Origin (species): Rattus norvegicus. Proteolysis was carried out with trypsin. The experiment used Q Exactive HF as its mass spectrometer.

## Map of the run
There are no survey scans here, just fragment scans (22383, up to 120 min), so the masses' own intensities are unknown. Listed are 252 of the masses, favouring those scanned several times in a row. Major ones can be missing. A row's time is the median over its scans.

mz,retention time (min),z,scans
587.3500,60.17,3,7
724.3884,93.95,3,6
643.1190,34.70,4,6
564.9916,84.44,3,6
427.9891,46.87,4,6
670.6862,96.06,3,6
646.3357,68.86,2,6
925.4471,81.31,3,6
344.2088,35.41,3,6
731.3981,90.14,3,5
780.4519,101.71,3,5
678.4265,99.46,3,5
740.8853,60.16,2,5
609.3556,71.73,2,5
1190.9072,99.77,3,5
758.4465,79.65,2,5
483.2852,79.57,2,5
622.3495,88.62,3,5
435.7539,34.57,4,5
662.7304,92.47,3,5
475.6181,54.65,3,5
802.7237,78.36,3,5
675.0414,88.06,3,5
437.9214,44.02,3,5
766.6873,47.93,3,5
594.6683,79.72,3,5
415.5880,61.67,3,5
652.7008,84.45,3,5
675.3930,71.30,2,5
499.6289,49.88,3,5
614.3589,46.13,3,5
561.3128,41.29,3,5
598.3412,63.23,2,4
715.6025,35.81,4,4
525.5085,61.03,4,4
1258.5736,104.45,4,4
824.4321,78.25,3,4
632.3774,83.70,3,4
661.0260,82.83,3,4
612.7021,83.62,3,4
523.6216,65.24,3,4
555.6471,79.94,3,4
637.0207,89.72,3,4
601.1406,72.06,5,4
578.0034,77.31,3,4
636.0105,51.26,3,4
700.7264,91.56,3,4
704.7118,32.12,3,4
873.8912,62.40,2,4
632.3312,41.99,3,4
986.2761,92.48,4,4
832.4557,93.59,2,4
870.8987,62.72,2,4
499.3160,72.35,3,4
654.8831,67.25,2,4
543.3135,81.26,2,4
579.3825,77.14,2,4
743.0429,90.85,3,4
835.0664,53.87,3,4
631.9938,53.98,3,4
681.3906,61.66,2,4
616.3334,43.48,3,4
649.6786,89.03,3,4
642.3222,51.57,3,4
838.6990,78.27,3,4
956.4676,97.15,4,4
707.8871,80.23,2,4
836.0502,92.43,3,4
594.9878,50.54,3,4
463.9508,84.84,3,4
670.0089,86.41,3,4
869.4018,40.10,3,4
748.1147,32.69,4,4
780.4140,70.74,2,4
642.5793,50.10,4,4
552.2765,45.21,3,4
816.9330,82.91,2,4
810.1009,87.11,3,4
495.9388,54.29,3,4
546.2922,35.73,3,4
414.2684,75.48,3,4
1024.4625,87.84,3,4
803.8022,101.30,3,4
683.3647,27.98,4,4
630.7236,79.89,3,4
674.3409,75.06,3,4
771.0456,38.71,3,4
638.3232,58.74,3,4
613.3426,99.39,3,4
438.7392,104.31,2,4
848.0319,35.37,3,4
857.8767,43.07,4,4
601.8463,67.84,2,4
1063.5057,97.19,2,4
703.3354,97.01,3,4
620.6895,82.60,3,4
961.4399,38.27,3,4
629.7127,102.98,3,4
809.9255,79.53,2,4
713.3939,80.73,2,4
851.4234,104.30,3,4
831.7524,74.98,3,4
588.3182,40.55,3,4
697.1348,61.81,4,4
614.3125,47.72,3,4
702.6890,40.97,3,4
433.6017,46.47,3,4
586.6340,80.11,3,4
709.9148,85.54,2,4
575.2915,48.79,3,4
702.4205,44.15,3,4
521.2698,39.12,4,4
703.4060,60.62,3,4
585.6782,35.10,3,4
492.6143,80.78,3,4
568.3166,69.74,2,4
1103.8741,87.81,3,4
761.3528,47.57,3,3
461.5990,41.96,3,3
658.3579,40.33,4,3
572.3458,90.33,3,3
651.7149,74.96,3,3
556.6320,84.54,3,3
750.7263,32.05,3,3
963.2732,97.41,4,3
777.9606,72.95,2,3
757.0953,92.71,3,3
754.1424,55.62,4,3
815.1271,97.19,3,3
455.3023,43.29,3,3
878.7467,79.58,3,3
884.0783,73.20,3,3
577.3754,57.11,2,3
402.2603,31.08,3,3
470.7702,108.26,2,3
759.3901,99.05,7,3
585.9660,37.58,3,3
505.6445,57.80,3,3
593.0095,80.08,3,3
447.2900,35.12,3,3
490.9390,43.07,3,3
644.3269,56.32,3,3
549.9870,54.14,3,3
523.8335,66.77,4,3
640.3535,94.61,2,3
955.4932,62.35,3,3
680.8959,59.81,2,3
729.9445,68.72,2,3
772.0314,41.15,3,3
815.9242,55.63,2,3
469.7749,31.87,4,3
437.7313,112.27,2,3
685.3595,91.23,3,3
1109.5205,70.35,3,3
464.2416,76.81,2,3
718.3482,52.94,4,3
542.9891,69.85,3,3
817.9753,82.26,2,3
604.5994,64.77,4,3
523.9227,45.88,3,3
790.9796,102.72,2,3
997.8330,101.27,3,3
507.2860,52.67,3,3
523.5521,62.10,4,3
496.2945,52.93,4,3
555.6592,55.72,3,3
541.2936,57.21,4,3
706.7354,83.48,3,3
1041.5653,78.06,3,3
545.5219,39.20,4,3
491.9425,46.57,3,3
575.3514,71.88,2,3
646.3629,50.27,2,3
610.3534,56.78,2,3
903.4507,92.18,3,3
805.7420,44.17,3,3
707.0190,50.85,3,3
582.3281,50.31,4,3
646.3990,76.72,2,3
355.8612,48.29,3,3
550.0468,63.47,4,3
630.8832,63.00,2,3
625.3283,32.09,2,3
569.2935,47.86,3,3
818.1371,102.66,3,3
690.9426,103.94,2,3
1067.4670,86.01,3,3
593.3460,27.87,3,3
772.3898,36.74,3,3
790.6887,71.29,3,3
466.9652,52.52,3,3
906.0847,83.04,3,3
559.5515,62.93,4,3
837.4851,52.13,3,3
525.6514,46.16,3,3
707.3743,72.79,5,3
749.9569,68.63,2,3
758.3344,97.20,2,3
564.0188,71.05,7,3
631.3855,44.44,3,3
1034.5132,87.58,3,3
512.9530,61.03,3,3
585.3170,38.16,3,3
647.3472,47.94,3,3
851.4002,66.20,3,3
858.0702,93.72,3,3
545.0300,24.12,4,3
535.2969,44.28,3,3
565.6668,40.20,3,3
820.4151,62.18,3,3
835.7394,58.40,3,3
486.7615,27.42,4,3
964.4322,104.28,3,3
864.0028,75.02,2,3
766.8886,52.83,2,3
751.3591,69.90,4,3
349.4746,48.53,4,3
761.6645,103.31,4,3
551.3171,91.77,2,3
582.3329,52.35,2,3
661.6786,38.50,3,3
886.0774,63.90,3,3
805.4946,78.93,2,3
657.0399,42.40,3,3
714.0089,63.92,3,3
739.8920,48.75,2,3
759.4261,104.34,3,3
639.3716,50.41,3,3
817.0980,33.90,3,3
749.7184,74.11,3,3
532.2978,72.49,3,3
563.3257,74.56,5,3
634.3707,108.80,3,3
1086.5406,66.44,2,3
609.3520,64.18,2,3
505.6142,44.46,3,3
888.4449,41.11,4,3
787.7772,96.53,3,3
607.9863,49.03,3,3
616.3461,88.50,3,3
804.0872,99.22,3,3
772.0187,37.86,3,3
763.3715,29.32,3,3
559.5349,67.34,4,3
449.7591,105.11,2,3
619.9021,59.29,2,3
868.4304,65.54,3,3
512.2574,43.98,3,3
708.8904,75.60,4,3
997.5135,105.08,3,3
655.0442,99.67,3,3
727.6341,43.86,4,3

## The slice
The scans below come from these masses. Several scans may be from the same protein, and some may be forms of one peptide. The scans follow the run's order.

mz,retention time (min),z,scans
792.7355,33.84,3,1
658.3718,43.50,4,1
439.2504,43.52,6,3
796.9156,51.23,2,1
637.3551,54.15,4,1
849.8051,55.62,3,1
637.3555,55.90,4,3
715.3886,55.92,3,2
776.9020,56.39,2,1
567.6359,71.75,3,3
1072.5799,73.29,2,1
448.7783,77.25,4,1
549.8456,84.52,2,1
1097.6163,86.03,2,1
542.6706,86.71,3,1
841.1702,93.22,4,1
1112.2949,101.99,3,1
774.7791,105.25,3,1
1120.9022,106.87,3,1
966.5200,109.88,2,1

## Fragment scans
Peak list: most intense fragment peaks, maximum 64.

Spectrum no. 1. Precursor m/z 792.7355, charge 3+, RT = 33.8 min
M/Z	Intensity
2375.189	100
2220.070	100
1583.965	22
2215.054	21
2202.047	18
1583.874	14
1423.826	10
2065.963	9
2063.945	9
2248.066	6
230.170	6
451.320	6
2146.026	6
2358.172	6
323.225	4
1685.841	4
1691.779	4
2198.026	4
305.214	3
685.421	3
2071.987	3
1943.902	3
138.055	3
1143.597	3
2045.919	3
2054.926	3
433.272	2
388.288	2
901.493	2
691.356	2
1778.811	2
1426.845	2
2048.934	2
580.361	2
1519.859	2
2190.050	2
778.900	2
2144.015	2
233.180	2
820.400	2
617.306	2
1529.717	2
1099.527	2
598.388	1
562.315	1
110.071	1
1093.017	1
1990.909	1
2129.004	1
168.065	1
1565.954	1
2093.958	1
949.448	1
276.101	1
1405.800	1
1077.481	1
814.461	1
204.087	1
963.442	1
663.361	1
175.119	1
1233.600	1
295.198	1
First choice: [+304.2071]-QEEERQEGGQSESFK[+304.2071] [0.90]
Assignments: 451.32 is y1; 598.39 is y2; 685.42 is y3; 814.46 is y4; 901.49 is y5; 1143.60 is y8; 778.90 is y11++; 1685.84 is y12; 433.27 is b1; 562.32 is b2; 691.36 is b3; 820.40 is b4; 1233.60 is b7; 617.31 is b7++; 1691.78 is b12; 1778.81 is b13; 963.44 is b14++; 663.36 is a3; 305.21 is intact tag

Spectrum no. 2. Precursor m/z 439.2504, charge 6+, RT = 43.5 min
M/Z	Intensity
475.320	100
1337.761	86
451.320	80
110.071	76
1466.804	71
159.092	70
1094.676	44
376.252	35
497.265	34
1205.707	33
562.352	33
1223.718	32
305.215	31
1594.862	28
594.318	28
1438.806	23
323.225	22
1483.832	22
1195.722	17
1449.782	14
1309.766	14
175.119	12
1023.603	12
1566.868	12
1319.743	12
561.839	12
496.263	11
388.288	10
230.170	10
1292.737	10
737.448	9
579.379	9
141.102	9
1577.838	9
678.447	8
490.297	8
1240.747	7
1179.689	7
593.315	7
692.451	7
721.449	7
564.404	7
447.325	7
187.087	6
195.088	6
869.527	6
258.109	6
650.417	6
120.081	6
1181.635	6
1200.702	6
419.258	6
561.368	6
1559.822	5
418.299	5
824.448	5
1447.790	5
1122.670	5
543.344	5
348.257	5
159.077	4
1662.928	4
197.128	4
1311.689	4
First choice: [+304.2071]-HGTLRPGVTNEQLWSAQK[+304.2071] [0.99]
Assignments: 451.32 is y1; 579.38 is y2; 650.42 is y3; 737.45 is y4; 869.53 is b5; 1023.60 is b7; 1122.67 is b8; 561.84 is b8++; 1223.72 is b9; 1337.76 is b10; 1466.80 is b11; 1594.86 is b12; 561.37 is y2-H2O; 562.35 is y2-NH3; 1205.71 is b9-H2O; 1319.74 is b10-H2O; 1449.78 is b11-NH3; 1577.84 is b12-NH3; 1094.68 is a8; 1195.72 is a9; 1309.77 is a10; 1438.81 is a11; 1566.87 is a12; 159.08 is int. GT; 258.11 is int. EQ; 110.07 is imm H; 159.09 is imm W; 305.22 is intact tag

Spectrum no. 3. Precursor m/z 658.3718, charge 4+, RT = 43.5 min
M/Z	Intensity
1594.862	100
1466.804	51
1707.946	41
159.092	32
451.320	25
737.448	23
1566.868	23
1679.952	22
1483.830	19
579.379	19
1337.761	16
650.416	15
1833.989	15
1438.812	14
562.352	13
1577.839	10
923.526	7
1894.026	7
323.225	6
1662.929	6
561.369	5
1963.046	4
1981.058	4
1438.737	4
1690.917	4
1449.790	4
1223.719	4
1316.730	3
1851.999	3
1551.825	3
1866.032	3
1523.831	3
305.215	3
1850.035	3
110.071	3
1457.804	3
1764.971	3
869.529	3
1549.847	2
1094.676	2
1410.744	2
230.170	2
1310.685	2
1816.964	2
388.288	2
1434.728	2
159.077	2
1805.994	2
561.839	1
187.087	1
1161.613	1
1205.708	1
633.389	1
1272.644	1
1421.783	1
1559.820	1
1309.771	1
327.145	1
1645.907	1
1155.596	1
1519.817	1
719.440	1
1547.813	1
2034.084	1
Same neutral mass as scan 2, in a different charge state and at about the same time. Shared peaks include scan 2's b9, b10, b11, b12, y1, y2, y3 and y4.
First choice: [+304.2071]-HGTLRPGVTNEQLWSAQK[+304.2071] [0.99]
Assignments: 451.32 is y1; 579.38 is y2; 650.42 is y3; 737.45 is y4; 923.53 is y5; 869.53 is b5; 561.84 is b8++; 1223.72 is b9; 1337.76 is b10; 1466.80 is b11; 1594.86 is b12; 1707.95 is b13; 1894.03 is b14; 1981.06 is b15; 561.37 is y2-H2O; 562.35 is y2-NH3; 633.39 is y3-NH3; 719.44 is y4-H2O; 1205.71 is b9-H2O; 1449.79 is b11-NH3; 1577.84 is b12-NH3; 1690.92 is b13-NH3; 1963.05 is b15-H2O; 2034.08 is b16-H2O; 1309.77 is a10; 1438.81 is a11; 1566.87 is a12; 1679.95 is a13; 1866.03 is a14; 159.08 is int. GT; 110.07 is imm H; 159.09 is imm W; 305.22 is intact tag

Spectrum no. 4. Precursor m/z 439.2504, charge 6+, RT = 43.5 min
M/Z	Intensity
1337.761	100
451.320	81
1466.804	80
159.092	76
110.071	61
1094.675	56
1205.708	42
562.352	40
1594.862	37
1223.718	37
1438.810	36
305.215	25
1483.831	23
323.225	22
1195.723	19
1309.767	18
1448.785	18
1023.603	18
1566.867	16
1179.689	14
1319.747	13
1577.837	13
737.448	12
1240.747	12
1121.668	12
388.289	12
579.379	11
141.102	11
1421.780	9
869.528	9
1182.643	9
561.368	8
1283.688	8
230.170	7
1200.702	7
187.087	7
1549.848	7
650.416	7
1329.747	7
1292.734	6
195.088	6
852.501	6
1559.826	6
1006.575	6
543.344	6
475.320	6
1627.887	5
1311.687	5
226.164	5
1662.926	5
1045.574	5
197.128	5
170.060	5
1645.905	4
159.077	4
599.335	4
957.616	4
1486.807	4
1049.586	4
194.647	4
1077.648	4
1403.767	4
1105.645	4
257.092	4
The same precursor as scan 2 and at about the same time. Shared peaks include scan 2's b9, b10, b11, b12, y1, y2, y3 and y4.
First choice: [+304.2071]-HGTLRPGVTNEQLWSAQK[+304.2071] [0.99]
Assignments: 451.32 is y1; 226.16 is y1++; 579.38 is y2; 650.42 is y3; 737.45 is y4; 869.53 is b5; 1023.60 is b7; 1223.72 is b9; 1337.76 is b10; 1466.80 is b11; 1594.86 is b12; 561.37 is y2-H2O; 562.35 is y2-NH3; 852.50 is b5-NH3; 1006.58 is b7-NH3; 1105.65 is b8-NH3; 1205.71 is b9-H2O; 1319.75 is b10-H2O; 1448.79 is b11-H2O; 1577.84 is b12-NH3; 1195.72 is a9; 1309.77 is a10; 1438.81 is a11; 1566.87 is a12; 159.08 is int. GT; 110.07 is imm H; 159.09 is imm W; 305.22 is intact tag

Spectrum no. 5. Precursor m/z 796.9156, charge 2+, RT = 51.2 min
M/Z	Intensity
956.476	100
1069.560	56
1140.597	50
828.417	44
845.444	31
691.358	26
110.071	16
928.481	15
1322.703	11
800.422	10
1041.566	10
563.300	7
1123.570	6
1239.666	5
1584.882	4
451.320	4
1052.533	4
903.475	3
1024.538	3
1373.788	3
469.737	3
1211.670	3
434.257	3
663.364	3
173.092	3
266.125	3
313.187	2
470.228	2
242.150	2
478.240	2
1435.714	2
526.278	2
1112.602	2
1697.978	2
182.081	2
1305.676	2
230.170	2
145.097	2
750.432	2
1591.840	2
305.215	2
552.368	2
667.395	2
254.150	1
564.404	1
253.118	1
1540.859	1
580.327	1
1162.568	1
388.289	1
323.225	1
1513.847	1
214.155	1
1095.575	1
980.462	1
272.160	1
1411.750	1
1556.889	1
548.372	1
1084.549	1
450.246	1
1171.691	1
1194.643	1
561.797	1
First choice: [+304.2071]-EEQHQLAVTAY [0.99]
Assignments: 182.08 is y1; 253.12 is y2; 434.26 is b1; 563.30 is b2; 691.36 is b3; 828.42 is b4; 956.48 is b5; 1069.56 is b6; 1140.60 is b7; 1239.67 is b8; 1411.75 is b10; 469.74 is b5-H2O++; 470.23 is b5-NH3++; 1052.53 is b6-NH3; 526.28 is b6-H2O++; 1123.57 is b7-NH3; 561.80 is b7-H2O++; 1322.70 is b9-H2O; 663.36 is a3; 800.42 is a4; 928.48 is a5; 1041.57 is a6; 1112.60 is a7; 1211.67 is a8; 145.10 is int. TA-CO; 173.09 is int. TA; 214.16 is int. QL-CO; 242.15 is int. QL; 254.15 is int. AVT-H2O; 266.13 is int. QH; 272.16 is int. AVT; 313.19 is int. QLA; 450.25 is int. HQLA; 110.07 is imm H; 305.22 is intact tag

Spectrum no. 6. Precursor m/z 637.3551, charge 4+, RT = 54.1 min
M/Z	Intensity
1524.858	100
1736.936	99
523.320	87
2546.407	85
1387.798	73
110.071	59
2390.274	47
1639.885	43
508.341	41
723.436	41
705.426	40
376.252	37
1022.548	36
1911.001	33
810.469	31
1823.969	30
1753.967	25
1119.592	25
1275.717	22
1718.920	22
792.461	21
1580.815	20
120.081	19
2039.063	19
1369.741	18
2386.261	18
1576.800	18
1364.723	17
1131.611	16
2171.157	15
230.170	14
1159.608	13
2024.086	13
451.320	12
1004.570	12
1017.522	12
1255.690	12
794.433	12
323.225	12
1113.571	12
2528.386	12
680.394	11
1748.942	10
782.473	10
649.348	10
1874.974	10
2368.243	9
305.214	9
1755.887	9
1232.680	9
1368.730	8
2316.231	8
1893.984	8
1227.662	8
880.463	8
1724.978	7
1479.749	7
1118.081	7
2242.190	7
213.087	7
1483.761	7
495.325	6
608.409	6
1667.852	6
First choice: [+304.2071]-AFLSSPDHLNRPINGN[+0.9840]GK[+304.2071] [0.95]
Assignments: 451.32 is y1; 508.34 is y2; 680.39 is y4; 794.43 is y5; 1004.57 is y7; 1387.80 is y10; 1524.86 is y11; 1736.94 is y13; 1823.97 is y14; 1911.00 is y15; 2024.09 is y16; 2171.16 is y17; 376.25 is b1; 523.32 is b2; 723.44 is b4; 810.47 is b5; 1022.55 is b7; 1159.61 is b8; 1639.89 is b12; 2039.06 is b16; 1718.92 is y13-H2O; 1893.98 is y15-NH3; 705.43 is b4-H2O; 792.46 is b5-H2O; 1368.73 is b10-H2O; 495.33 is a2; 608.41 is a3; 782.47 is a5; 1131.61 is a8; 2546.41 is prec; 213.09 is int. PD; 110.07 is imm H; 120.08 is imm F; 305.21 is intact tag

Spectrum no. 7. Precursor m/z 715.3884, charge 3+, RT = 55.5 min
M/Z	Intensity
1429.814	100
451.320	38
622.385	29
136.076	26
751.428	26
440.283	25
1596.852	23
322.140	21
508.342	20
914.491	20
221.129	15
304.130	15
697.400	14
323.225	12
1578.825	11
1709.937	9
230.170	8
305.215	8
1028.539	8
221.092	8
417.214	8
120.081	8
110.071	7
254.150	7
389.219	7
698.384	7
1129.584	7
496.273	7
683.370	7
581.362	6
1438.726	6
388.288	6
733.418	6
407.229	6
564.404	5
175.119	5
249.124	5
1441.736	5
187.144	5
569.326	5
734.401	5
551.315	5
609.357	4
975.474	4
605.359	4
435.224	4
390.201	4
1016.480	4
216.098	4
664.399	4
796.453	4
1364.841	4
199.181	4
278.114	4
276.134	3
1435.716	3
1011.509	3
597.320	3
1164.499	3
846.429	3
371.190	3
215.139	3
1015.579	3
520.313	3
First choice: [+304.2071]-YGTLIYTNYENGK[+304.2071] [0.85]; [+304.2071]-YTGLIYTNYENGK[+304.2071] [0.15]
These differ by one swap of neighbours.
Assignments, assuming the first: 451.32 is y1; 508.34 is y2; 622.39 is y3; 751.43 is y4; 914.49 is y5; 1028.54 is y6; 1129.58 is y7; 1015.58 is b6; 605.36 is y3-NH3; 733.42 is y4-H2O; 734.40 is y4-NH3; 1011.51 is y6-NH3; 440.28 is a1; 136.08 is imm Y; 305.22 is intact tag

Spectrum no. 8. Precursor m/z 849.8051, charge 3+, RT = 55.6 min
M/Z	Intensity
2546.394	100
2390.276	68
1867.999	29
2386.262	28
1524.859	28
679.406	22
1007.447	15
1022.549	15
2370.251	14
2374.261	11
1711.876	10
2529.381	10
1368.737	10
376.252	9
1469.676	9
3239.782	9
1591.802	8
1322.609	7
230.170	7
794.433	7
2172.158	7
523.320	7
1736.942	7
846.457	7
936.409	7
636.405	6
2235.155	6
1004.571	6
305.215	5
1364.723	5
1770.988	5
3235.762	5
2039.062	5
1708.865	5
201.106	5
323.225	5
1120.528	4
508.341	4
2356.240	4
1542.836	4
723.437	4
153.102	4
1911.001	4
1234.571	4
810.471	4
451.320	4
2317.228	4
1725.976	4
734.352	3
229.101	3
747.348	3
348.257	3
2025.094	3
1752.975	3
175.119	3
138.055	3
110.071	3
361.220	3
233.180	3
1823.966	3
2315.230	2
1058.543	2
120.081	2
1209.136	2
First choice: [+304.2071]-AFLSSPDHLNRPIN[+0.9840]GNGK[+304.2071] isolated at M+1 [0.90]
Assignments: 451.32 is y1; 508.34 is y2; 679.41 is y4; 794.43 is y5; 1004.57 is y7; 1524.86 is y11; 1736.94 is y13; 1823.97 is y14; 1911.00 is y15; 376.25 is b1; 523.32 is b2; 636.41 is b3; 723.44 is b4; 810.47 is b5; 1022.55 is b7; 1542.84 is b11; 1752.98 is b13; 1868.00 is b14; 2039.06 is b16; 348.26 is a1; 2546.39 is prec; 110.07 is imm H; 120.08 is imm F; 305.22 is intact tag

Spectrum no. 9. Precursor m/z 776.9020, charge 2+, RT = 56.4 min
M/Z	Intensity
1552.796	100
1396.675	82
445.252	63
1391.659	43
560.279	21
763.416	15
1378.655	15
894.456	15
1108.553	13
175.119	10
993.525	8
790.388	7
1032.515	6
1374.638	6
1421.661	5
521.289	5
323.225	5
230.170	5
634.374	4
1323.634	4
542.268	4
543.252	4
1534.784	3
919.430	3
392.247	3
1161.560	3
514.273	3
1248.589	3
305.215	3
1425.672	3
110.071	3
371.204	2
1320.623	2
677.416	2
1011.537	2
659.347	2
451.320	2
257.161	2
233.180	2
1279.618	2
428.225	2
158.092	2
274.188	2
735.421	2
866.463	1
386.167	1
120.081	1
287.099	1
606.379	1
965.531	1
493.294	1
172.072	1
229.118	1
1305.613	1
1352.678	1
First choice: [+304.2071]-SELEMVN[+0.9840]GNVR [0.99]
Assignments: 175.12 is y1; 274.19 is y2; 445.25 is y4; 560.28 is y5; 659.35 is y6; 790.39 is y7; 919.43 is y8; 1032.52 is y9; 1161.56 is y10; 392.25 is b1; 521.29 is b2; 634.37 is b3; 763.42 is b4; 894.46 is b5; 993.53 is b6; 1108.55 is b7; 1279.62 is b9; 158.09 is y1-NH3; 257.16 is y2-NH3; 371.20 is y3-NH3; 428.23 is y4-NH3; 543.25 is y5-NH3; 493.29 is a2; 606.38 is a3; 735.42 is a4; 866.46 is a5; 965.53 is a6; 1552.80 is prec; 287.10 is int. N[+0.9840]GN; 386.17 is int. VN[+0.9840]GN; 305.22 is intact tag

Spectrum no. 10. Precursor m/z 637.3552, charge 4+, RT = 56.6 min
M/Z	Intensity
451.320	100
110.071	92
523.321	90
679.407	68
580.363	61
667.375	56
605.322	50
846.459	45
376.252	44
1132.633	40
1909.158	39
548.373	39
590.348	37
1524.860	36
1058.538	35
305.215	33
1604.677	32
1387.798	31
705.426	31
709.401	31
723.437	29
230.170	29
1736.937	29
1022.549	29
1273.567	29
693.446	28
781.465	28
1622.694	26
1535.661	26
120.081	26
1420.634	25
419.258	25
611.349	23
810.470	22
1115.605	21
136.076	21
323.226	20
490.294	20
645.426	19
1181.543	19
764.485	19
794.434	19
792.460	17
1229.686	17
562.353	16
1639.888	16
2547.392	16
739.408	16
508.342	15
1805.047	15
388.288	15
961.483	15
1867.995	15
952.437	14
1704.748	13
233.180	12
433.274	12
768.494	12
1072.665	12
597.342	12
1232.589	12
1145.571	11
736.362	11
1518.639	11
The same precursor as scan 6, but 2 min later. A modification may sit on another residue here, which would move the fragments between the two sites. The peaks in common include scan 6's b7, b12, y1, y2, y5, y10, y11 and y13.
First choice: [+304.2071]-AFLSSPDHLNRPIN[+0.9840]GNGK[+304.2071] [0.98]
Assignments: 451.32 is y1; 508.34 is y2; 679.41 is y4; 794.43 is y5; 1387.80 is y10; 1524.86 is y11; 1736.94 is y13; 376.25 is b1; 523.32 is b2; 723.44 is b4; 810.47 is b5; 1022.55 is b7; 1639.89 is b12; 1868.00 is b14; 705.43 is b4-H2O; 792.46 is b5-H2O; 110.07 is imm H; 120.08 is imm F; 305.22 is intact tag

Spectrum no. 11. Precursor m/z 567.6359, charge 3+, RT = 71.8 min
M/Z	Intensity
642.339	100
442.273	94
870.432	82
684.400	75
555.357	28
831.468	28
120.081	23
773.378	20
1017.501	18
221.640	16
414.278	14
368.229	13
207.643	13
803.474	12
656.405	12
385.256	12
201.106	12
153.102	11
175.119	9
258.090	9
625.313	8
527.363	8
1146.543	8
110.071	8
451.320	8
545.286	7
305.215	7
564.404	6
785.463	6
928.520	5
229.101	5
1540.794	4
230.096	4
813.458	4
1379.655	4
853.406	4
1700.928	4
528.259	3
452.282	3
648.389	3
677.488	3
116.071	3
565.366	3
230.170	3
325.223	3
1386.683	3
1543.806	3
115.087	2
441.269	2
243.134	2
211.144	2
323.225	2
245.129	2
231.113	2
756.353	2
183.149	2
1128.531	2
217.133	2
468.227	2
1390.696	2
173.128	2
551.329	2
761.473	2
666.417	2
First choice: [+304.2071]-HIEFPMPC[+57.0215]PLR [0.99]
Assignments: 175.12 is y1; 385.26 is y3; 545.29 is y4; 642.34 is y5; 773.38 is y6; 870.43 is y7; 1017.50 is y8; 1146.54 is y9; 442.27 is b1; 221.64 is b1++; 555.36 is b2; 684.40 is b3; 831.47 is b4; 928.52 is b5; 368.23 is y3-NH3; 528.26 is y4-NH3; 625.31 is y5-NH3; 756.35 is y6-NH3; 853.41 is y7-NH3; 1128.53 is y9-H2O; 813.46 is b4-H2O; 414.28 is a1; 527.36 is a2; 656.41 is a3; 803.47 is a4; 183.15 is int. PL-CO; 201.11 is int. PM-CO; 211.14 is int. PL; 217.13 is int. FP-CO; 229.10 is int. PM; 230.10 is int. PC[+57.0215]-CO; 243.13 is int. IE; 245.13 is int. FP; 258.09 is int. PC[+57.0215]; 468.23 is int. PC[+57.0215]PL; 110.07 is imm H; 120.08 is imm F; 305.22 is intact tag

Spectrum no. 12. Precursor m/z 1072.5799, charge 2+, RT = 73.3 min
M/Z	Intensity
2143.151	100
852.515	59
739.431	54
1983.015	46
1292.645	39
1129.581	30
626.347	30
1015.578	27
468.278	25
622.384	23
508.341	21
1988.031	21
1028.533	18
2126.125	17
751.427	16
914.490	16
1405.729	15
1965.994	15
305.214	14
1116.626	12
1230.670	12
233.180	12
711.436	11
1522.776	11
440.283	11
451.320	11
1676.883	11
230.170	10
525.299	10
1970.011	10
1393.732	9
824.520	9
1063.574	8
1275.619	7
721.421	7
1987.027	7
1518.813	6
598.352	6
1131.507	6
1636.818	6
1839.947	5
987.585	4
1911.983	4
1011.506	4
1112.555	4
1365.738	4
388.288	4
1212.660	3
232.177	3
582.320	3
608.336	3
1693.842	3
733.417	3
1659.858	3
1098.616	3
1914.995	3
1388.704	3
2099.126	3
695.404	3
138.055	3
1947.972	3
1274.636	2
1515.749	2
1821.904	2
The same neutral mass as scan 7, in a different charge state, but 18 min later. Recurring here: scan 7's b6, y1, y2, y3, y4, y5, y6 and y7.
First choice: [+304.2071]-YGTLIYTNYENGK[+304.2071] [0.99]
Assignments: 451.32 is y1; 508.34 is y2; 622.38 is y3; 751.43 is y4; 914.49 is y5; 1028.53 is y6; 1129.58 is y7; 1292.65 is y8; 1405.73 is y9; 1518.81 is y10; 1676.88 is y12; 468.28 is b1; 525.30 is b2; 626.35 is b3; 739.43 is b4; 852.52 is b5; 1015.58 is b6; 1116.63 is b7; 1230.67 is b8; 1393.73 is b9; 1522.78 is b10; 1636.82 is b11; 1693.84 is b12; 733.42 is y4-H2O; 1011.51 is y6-NH3; 1112.56 is y7-NH3; 1274.64 is y8-H2O; 1275.62 is y8-NH3; 1388.70 is y9-NH3; 1659.86 is y12-NH3; 608.34 is b3-H2O; 721.42 is b4-H2O; 1098.62 is b7-H2O; 1212.66 is b8-H2O; 440.28 is a1; 598.35 is a3; 711.44 is a4; 824.52 is a5; 987.59 is a6; 1365.74 is a9; 1063.57 is prec-H2O++; 305.21 is intact tag

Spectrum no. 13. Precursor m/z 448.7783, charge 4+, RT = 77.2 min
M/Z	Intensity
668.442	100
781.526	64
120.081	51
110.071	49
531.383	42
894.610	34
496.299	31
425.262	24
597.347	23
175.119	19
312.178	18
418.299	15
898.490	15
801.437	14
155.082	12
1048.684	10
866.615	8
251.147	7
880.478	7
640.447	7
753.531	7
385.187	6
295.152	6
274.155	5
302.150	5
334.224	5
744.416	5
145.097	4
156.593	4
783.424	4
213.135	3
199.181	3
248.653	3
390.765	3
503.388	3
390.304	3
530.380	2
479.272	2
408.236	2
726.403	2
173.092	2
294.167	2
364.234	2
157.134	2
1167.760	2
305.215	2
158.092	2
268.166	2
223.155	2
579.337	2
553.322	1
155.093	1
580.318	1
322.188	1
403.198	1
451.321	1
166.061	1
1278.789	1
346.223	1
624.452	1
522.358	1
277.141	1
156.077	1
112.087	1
First choice: [+304.2071]-LIHLIPGFTALHR [0.99]
Assignments: 175.12 is y1; 312.18 is y2; 156.59 is y2++; 425.26 is y3; 213.14 is y3++; 496.30 is y4; 248.65 is y4++; 597.35 is y5; 744.42 is y6; 801.44 is y7; 898.49 is y8; 418.30 is b1; 531.38 is b2; 668.44 is b3; 781.53 is b4; 894.61 is b5; 1048.68 is b7; 158.09 is y1-NH3; 294.17 is y2-H2O; 295.15 is y2-NH3; 408.24 is y3-NH3; 479.27 is y4-NH3; 579.34 is y5-H2O; 580.32 is y5-NH3; 726.40 is y6-H2O; 783.42 is y7-H2O; 880.48 is y8-H2O; 1278.79 is b9-H2O; 390.30 is a1; 503.39 is a2; 640.45 is a3; 753.53 is a4; 866.62 is a5; 145.10 is int. TA-CO; 155.08 is int. PG; 173.09 is int. TA; 268.17 is int. IPG; 302.15 is int. PGF; 322.19 is int. ALH; 364.23 is int. IHL; 403.20 is int. PGFT; 110.07 is imm H; 112.09 is imm R-NH3; 120.08 is imm F; 305.22 is intact tag

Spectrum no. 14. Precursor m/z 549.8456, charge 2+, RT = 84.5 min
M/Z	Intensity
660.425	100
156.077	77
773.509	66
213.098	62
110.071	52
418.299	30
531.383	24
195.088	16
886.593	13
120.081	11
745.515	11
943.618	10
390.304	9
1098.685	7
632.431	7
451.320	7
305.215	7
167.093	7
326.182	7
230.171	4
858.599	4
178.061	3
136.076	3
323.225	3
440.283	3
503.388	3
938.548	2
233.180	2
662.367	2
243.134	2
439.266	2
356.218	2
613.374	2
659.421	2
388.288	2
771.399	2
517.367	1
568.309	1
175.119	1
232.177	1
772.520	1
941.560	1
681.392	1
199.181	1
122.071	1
First choice: [+304.2071]-LLELLGH [0.50]; [+304.2071]-LIELIGH [0.50]
Mass alone cannot separate the I and L versions.
Assignments, assuming the first: 156.08 is y1; 213.10 is y2; 326.18 is y3; 439.27 is y4; 568.31 is y5; 681.39 is y6; 418.30 is b1; 531.38 is b2; 660.43 is b3; 773.51 is b4; 886.59 is b5; 943.62 is b6; 195.09 is y2-H2O; 390.30 is a1; 503.39 is a2; 632.43 is a3; 745.52 is a4; 858.60 is a5; 1098.69 is prec; 243.13 is int. LE; 356.22 is int. LEL; 110.07 is imm H; 305.22 is intact tag

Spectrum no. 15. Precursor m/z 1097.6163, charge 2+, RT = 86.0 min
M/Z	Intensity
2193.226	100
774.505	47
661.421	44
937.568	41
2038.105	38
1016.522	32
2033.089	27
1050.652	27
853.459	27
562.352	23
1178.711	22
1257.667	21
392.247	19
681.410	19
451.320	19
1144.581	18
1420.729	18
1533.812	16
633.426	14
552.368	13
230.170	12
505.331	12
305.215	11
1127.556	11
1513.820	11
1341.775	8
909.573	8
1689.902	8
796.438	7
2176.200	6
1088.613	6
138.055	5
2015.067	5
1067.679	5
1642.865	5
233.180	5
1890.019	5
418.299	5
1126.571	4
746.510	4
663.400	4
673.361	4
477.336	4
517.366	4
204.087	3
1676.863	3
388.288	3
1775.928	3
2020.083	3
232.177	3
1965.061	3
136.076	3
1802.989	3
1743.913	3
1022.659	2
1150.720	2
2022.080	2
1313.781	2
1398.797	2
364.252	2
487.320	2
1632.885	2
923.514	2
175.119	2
First choice: [+304.2071]-SLGVLYLQYGDETK[+304.2071] [0.99]
Assignments: 451.32 is y1; 552.37 is y2; 681.41 is y3; 796.44 is y4; 853.46 is y5; 1016.52 is y6; 1144.58 is y7; 1257.67 is y8; 1420.73 is y9; 1533.81 is y10; 1632.89 is y11; 1689.90 is y12; 1802.99 is y13; 392.25 is b1; 505.33 is b2; 562.35 is b3; 661.42 is b4; 774.51 is b5; 937.57 is b6; 1050.65 is b7; 1178.71 is b8; 1341.78 is b9; 1398.80 is b10; 1513.82 is b11; 1642.87 is b12; 1743.91 is b13; 663.40 is y3-H2O; 1126.57 is y7-H2O; 1127.56 is y7-NH3; 487.32 is b2-H2O; 364.25 is a1; 477.34 is a2; 633.43 is a4; 746.51 is a5; 909.57 is a6; 1022.66 is a7; 1150.72 is a8; 1313.78 is a9; 1088.61 is prec-H2O++; 136.08 is imm Y; 305.22 is intact tag

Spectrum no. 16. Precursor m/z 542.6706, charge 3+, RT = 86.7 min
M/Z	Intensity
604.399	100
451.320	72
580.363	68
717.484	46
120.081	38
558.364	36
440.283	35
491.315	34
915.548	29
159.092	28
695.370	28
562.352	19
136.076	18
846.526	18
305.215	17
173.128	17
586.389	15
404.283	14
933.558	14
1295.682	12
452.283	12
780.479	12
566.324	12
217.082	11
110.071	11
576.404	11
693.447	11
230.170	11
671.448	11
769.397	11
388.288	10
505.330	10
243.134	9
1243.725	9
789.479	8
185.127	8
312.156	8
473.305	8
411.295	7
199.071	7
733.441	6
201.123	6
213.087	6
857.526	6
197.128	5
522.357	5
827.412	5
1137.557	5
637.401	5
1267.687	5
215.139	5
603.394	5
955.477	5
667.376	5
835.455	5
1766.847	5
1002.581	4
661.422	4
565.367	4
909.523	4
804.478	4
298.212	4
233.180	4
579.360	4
First choice: [+304.2071]-VSILESLEK[+304.2071] [0.99]
Assignments: 451.32 is y1; 580.36 is y2; 693.45 is y3; 780.48 is y4; 909.52 is y5; 404.28 is b1; 491.32 is b2; 604.40 is b3; 717.48 is b4; 846.53 is b5; 933.56 is b6; 562.35 is y2-H2O; 473.31 is b2-H2O; 586.39 is b3-H2O; 915.55 is b6-H2O; 576.40 is a3; 173.13 is int. SI-CO; 199.07 is int. ES-H2O; 201.12 is int. SI; 215.14 is int. LE-CO; 217.08 is int. ES; 243.13 is int. LE; 305.22 is intact tag

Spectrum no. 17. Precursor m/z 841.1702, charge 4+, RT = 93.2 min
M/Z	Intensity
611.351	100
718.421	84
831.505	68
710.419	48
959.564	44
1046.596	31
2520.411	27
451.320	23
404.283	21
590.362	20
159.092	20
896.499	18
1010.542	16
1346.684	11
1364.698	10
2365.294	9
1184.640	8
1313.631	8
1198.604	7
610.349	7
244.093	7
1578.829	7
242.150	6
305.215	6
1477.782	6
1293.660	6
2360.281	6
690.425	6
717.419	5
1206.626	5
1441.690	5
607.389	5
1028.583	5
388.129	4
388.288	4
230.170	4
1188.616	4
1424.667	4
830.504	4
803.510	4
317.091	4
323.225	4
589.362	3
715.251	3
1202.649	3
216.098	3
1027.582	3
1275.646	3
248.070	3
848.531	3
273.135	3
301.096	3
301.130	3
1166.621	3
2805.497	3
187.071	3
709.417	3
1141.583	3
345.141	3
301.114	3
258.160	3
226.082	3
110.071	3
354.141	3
First choice: [+304.2071]-VWQIQSC[+57.0215]SALTGEGVQDGMNWVC[+57.0215]K[+304.2071] [0.99]
Assignments: 451.32 is y1; 611.35 is y2; 710.42 is y3; 896.50 is y4; 1010.54 is y5; 1141.58 is y6; 1198.60 is y7; 1313.63 is y8; 1441.69 is y9; 404.28 is b1; 590.36 is b2; 718.42 is b3; 831.51 is b4; 959.56 is b5; 1046.60 is b6; 1206.63 is b7; 1293.66 is b8; 1364.70 is b9; 1477.78 is b10; 1578.83 is b11; 1424.67 is y9-NH3; 1028.58 is b6-H2O; 1188.62 is b7-H2O; 1275.65 is b8-H2O; 1346.68 is b9-H2O; 690.43 is a3; 803.51 is a4; 187.07 is int. GE; 216.10 is int. QS; 242.15 is int. QI; 244.09 is int. QD; 248.07 is int. SC[+57.0215]; 273.14 is int. NW-CO; 301.11 is int. QDG; 301.13 is int. NW; 345.14 is int. TGEG; 159.09 is imm W; 305.22 is intact tag

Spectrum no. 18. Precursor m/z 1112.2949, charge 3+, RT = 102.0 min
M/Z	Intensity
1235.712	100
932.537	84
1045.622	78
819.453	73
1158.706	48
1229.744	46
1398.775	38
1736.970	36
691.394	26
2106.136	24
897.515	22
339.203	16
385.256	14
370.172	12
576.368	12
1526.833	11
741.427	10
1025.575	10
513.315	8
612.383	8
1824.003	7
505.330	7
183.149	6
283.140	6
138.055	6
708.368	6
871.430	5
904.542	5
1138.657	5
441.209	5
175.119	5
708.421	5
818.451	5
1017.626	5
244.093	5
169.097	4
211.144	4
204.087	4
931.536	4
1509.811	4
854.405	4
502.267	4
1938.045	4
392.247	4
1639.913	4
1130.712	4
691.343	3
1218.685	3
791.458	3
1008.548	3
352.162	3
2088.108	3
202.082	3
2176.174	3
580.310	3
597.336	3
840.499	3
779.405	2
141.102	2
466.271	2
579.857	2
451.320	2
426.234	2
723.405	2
First choice: [+304.2071]-SLADQLLIAPANSPLQYPLQGVEVQPLR [0.99]
Assignments: 175.12 is y1; 385.26 is y3; 513.32 is y4; 612.38 is y5; 741.43 is y6; 840.50 is y7; 897.52 is y8; 1025.58 is y9; 1138.66 is y10; 1235.71 is y11; 1398.78 is y12; 1526.83 is y13; 1639.91 is y14; 1736.97 is y15; 1824.00 is y16; 1938.05 is y17; 2106.14 is y19; 392.25 is b1; 505.33 is b2; 576.37 is b3; 691.39 is b4; 819.45 is b5; 932.54 is b6; 1045.62 is b7; 1158.71 is b8; 1229.74 is b9; 1008.55 is y9-NH3; 1218.69 is y11-NH3; 1509.81 is y13-NH3; 2088.11 is y19-H2O; 791.46 is a5; 904.54 is a6; 1017.63 is a7; 1130.71 is a8; 141.10 is int. AP-CO; 169.10 is int. AP; 183.15 is int. PL-CO; 202.08 is int. NS; 211.14 is int. PL; 244.09 is int. DQ; 283.14 is int. PAN; 339.20 is int. PLQ; 370.17 is int. PANS; 426.23 is int. SPLQ; 502.27 is int. PLQY; 580.31 is int. PANSPL

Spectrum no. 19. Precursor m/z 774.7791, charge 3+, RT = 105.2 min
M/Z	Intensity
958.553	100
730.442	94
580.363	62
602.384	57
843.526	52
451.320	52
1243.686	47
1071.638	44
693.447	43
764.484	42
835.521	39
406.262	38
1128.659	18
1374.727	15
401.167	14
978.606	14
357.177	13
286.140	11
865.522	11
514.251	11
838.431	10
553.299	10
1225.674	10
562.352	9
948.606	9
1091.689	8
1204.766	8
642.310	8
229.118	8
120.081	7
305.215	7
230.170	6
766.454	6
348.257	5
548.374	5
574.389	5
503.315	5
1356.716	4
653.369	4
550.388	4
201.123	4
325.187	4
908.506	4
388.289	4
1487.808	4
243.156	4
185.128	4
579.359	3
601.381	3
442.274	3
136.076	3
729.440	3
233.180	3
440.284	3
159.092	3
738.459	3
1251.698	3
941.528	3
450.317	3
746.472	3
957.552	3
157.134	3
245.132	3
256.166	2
First choice: [+304.2071]-TPVQLDLGDMLAALEK[+304.2071] [0.99]
Assignments: 451.32 is y1; 580.36 is y2; 693.45 is y3; 764.48 is y4; 835.52 is y5; 948.61 is y6; 1251.70 is y9; 406.26 is b1; 503.32 is b2; 602.38 is b3; 730.44 is b4; 843.53 is b5; 958.55 is b6; 1071.64 is b7; 1128.66 is b8; 1243.69 is b9; 1374.73 is b10; 1487.81 is b11; 562.35 is y2-H2O; 746.47 is y4-H2O; 941.53 is b6-NH3; 1225.67 is b9-H2O; 1356.72 is b10-H2O; 574.39 is a3; 157.13 is int. LA-CO; 185.13 is int. LA; 201.12 is int. LD-CO; 229.12 is int. LD; 245.13 is int. ML; 256.17 is int. LAA; 286.14 is int. DLG; 325.19 is int. PVQ; 357.18 is int. QLD; 401.17 is int. DLGD; 553.30 is int. PVQLD; 305.22 is intact tag

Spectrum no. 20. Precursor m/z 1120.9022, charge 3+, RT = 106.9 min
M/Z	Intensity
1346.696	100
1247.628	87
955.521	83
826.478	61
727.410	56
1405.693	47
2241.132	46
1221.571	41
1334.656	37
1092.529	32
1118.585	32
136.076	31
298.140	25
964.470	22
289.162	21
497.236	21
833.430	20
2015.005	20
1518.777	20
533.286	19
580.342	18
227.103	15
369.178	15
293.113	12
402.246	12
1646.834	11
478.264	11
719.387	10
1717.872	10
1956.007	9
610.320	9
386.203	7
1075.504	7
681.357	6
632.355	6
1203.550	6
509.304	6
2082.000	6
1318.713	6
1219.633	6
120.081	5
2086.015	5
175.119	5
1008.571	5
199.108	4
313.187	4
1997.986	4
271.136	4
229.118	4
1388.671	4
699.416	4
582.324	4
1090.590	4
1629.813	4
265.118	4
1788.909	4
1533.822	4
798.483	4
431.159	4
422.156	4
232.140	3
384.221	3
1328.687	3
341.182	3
First choice: [+304.2071]-GFAFVEYEVPEAAQLALEQMNSVMLGGR [0.99]
Assignments: 175.12 is y1; 232.14 is y2; 289.16 is y3; 402.25 is y4; 533.29 is y5; 632.36 is y6; 719.39 is y7; 833.43 is y8; 964.47 is y9; 1092.53 is y10; 1221.57 is y11; 1334.66 is y12; 1405.69 is y13; 1518.78 is y14; 1646.83 is y15; 1717.87 is y16; 1788.91 is y17; 2015.01 is y19; 509.30 is b2; 580.34 is b3; 727.41 is b4; 826.48 is b5; 955.52 is b6; 1118.59 is b7; 1247.63 is b8; 1346.70 is b9; 1956.01 is b15; 1075.50 is y10-NH3; 1203.55 is y11-H2O; 1388.67 is y13-NH3; 1629.81 is y15-NH3; 1997.99 is y19-NH3; 1328.69 is b9-H2O; 699.42 is a4; 798.48 is a5; 1090.59 is a7; 1219.63 is a8; 199.11 is int. PE-CO; 227.10 is int. PE; 229.12 is int. VE; 265.12 is int. EY-CO; 293.11 is int. EY; 298.14 is int. PEA; 313.19 is int. AQL; 369.18 is int. PEAA; 384.22 is int. AAQL; 422.16 is int. EYE; 497.24 is int. PEAAQ; 610.32 is int. PEAAQL; 120.08 is imm F; 136.08 is imm Y

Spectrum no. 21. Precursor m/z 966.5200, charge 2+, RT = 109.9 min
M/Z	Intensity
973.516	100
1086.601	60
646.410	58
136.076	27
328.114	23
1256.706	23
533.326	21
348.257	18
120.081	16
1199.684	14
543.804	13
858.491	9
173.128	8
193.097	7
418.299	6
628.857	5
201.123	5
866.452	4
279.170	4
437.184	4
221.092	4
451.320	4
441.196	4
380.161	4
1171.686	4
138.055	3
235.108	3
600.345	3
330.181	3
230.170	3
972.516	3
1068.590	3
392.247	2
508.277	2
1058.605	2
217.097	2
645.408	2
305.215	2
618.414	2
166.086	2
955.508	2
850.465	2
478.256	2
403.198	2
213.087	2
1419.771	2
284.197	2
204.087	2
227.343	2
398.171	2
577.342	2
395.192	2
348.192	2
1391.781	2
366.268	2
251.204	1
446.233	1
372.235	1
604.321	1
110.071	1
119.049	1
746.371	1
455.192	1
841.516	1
First choice: [+304.2071]-LDLPDDLIGYFSLF [0.99]
Assignments: 166.09 is y1; 279.17 is y2; 418.30 is b1; 533.33 is b2; 646.41 is b3; 858.49 is b5; 973.52 is b6; 1086.60 is b7; 1199.68 is b8; 1256.71 is b9; 1419.77 is b10; 348.19 is y3-H2O; 955.51 is b6-H2O; 1068.59 is b7-H2O; 618.41 is a3; 1058.61 is a7; 1171.69 is a8; 1391.78 is a10; 173.13 is int. SL-CO; 193.10 is int. GY-CO; 201.12 is int. SL; 213.09 is int. PD; 217.10 is int. FS-H2O; 221.09 is int. GY; 235.11 is int. FS; 284.20 is int. LIG; 328.11 is int. PDD; 380.16 is int. YFS-H2O; 398.17 is int. YFS; 441.20 is int. DLPD; 455.19 is int. GYFS; 120.08 is imm F; 136.08 is imm Y; 305.22 is intact tag

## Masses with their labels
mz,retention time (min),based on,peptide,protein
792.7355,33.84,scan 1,[+304.2071]-QEEERQEGGQSESFK[+304.2071],Ddx46
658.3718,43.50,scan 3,[+304.2071]-HGTLRPGVTNEQLWSAQK[+304.2071],Sfxn5
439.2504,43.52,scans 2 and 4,[+304.2071]-HGTLRPGVTNEQLWSAQK[+304.2071],Sfxn5
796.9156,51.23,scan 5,[+304.2071]-EEQHQLAVTAY,Eif3a
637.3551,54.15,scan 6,[+304.2071]-AFLSSPDHLNRPINGN[+0.9840]GK[+304.2071],Gstp1
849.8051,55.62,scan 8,[+304.2071]-AFLSSPDHLNRPIN[+0.9840]GNGK[+304.2071] isolated at M+1,Gstp1
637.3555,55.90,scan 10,[+304.2071]-AFLSSPDHLNRPIN[+0.9840]GNGK[+304.2071],Gstp1
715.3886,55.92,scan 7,[+304.2071]-YGTLIYTNYENGK[+304.2071],Gstp1
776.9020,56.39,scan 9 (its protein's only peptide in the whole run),[+304.2071]-SELEMVN[+0.9840]GNVR,Tom1 (rests on one peptide)
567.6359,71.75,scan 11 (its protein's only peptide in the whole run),[+304.2071]-HIEFPMPC[+57.0215]PLR,Map4k3 (rests on one peptide)
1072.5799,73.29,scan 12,[+304.2071]-YGTLIYTNYENGK[+304.2071],Gstp1
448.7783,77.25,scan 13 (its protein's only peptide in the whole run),[+304.2071]-LIHLIPGFTALHR,Ksr2 (rests on one peptide)
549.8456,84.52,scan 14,[+304.2071]-LLELLGH (I or L uncertain),Ddx46
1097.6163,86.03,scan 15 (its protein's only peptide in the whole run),[+304.2071]-SLGVLYLQYGDETK[+304.2071],Etl4 (rests on one peptide)
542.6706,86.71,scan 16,[+304.2071]-VSILESLEK[+304.2071],Prkar1b
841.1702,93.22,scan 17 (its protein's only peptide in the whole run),[+304.2071]-VWQIQSC[+57.0215]SALTGEGVQDGMNWVC[+57.0215]K[+304.2071],Arl3 (rests on one peptide)
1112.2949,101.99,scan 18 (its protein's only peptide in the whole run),[+304.2071]-SLADQLLIAPANSPLQYPLQGVEVQPLR,B4galnt1 (rests on one peptide)
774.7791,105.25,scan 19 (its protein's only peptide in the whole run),[+304.2071]-TPVQLDLGDMLAALEK[+304.2071],Secisbp2l (rests on one peptide)
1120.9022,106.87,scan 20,[+304.2071]-GFAFVEYEVPEAAQLALEQMNSVMLGGR,Puf60
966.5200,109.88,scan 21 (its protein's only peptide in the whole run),[+304.2071]-LDLPDDLIGYFSLF,Snx17 (rests on one peptide)

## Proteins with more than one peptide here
- Scans 1 and 14: 2 peptides of Probable ATP-dependent RNA helicase DDX46 (Ddx46, Q62780). These scans cover residues 609-615 and 917-931 of its 1032 residues.
- Scans 6, 7, 8, 10 and 12: 2 peptides of Glutathione S-transferase P (Gstp1, P04906). These scans cover residues 104-116 and 192-209 of its 210 residues.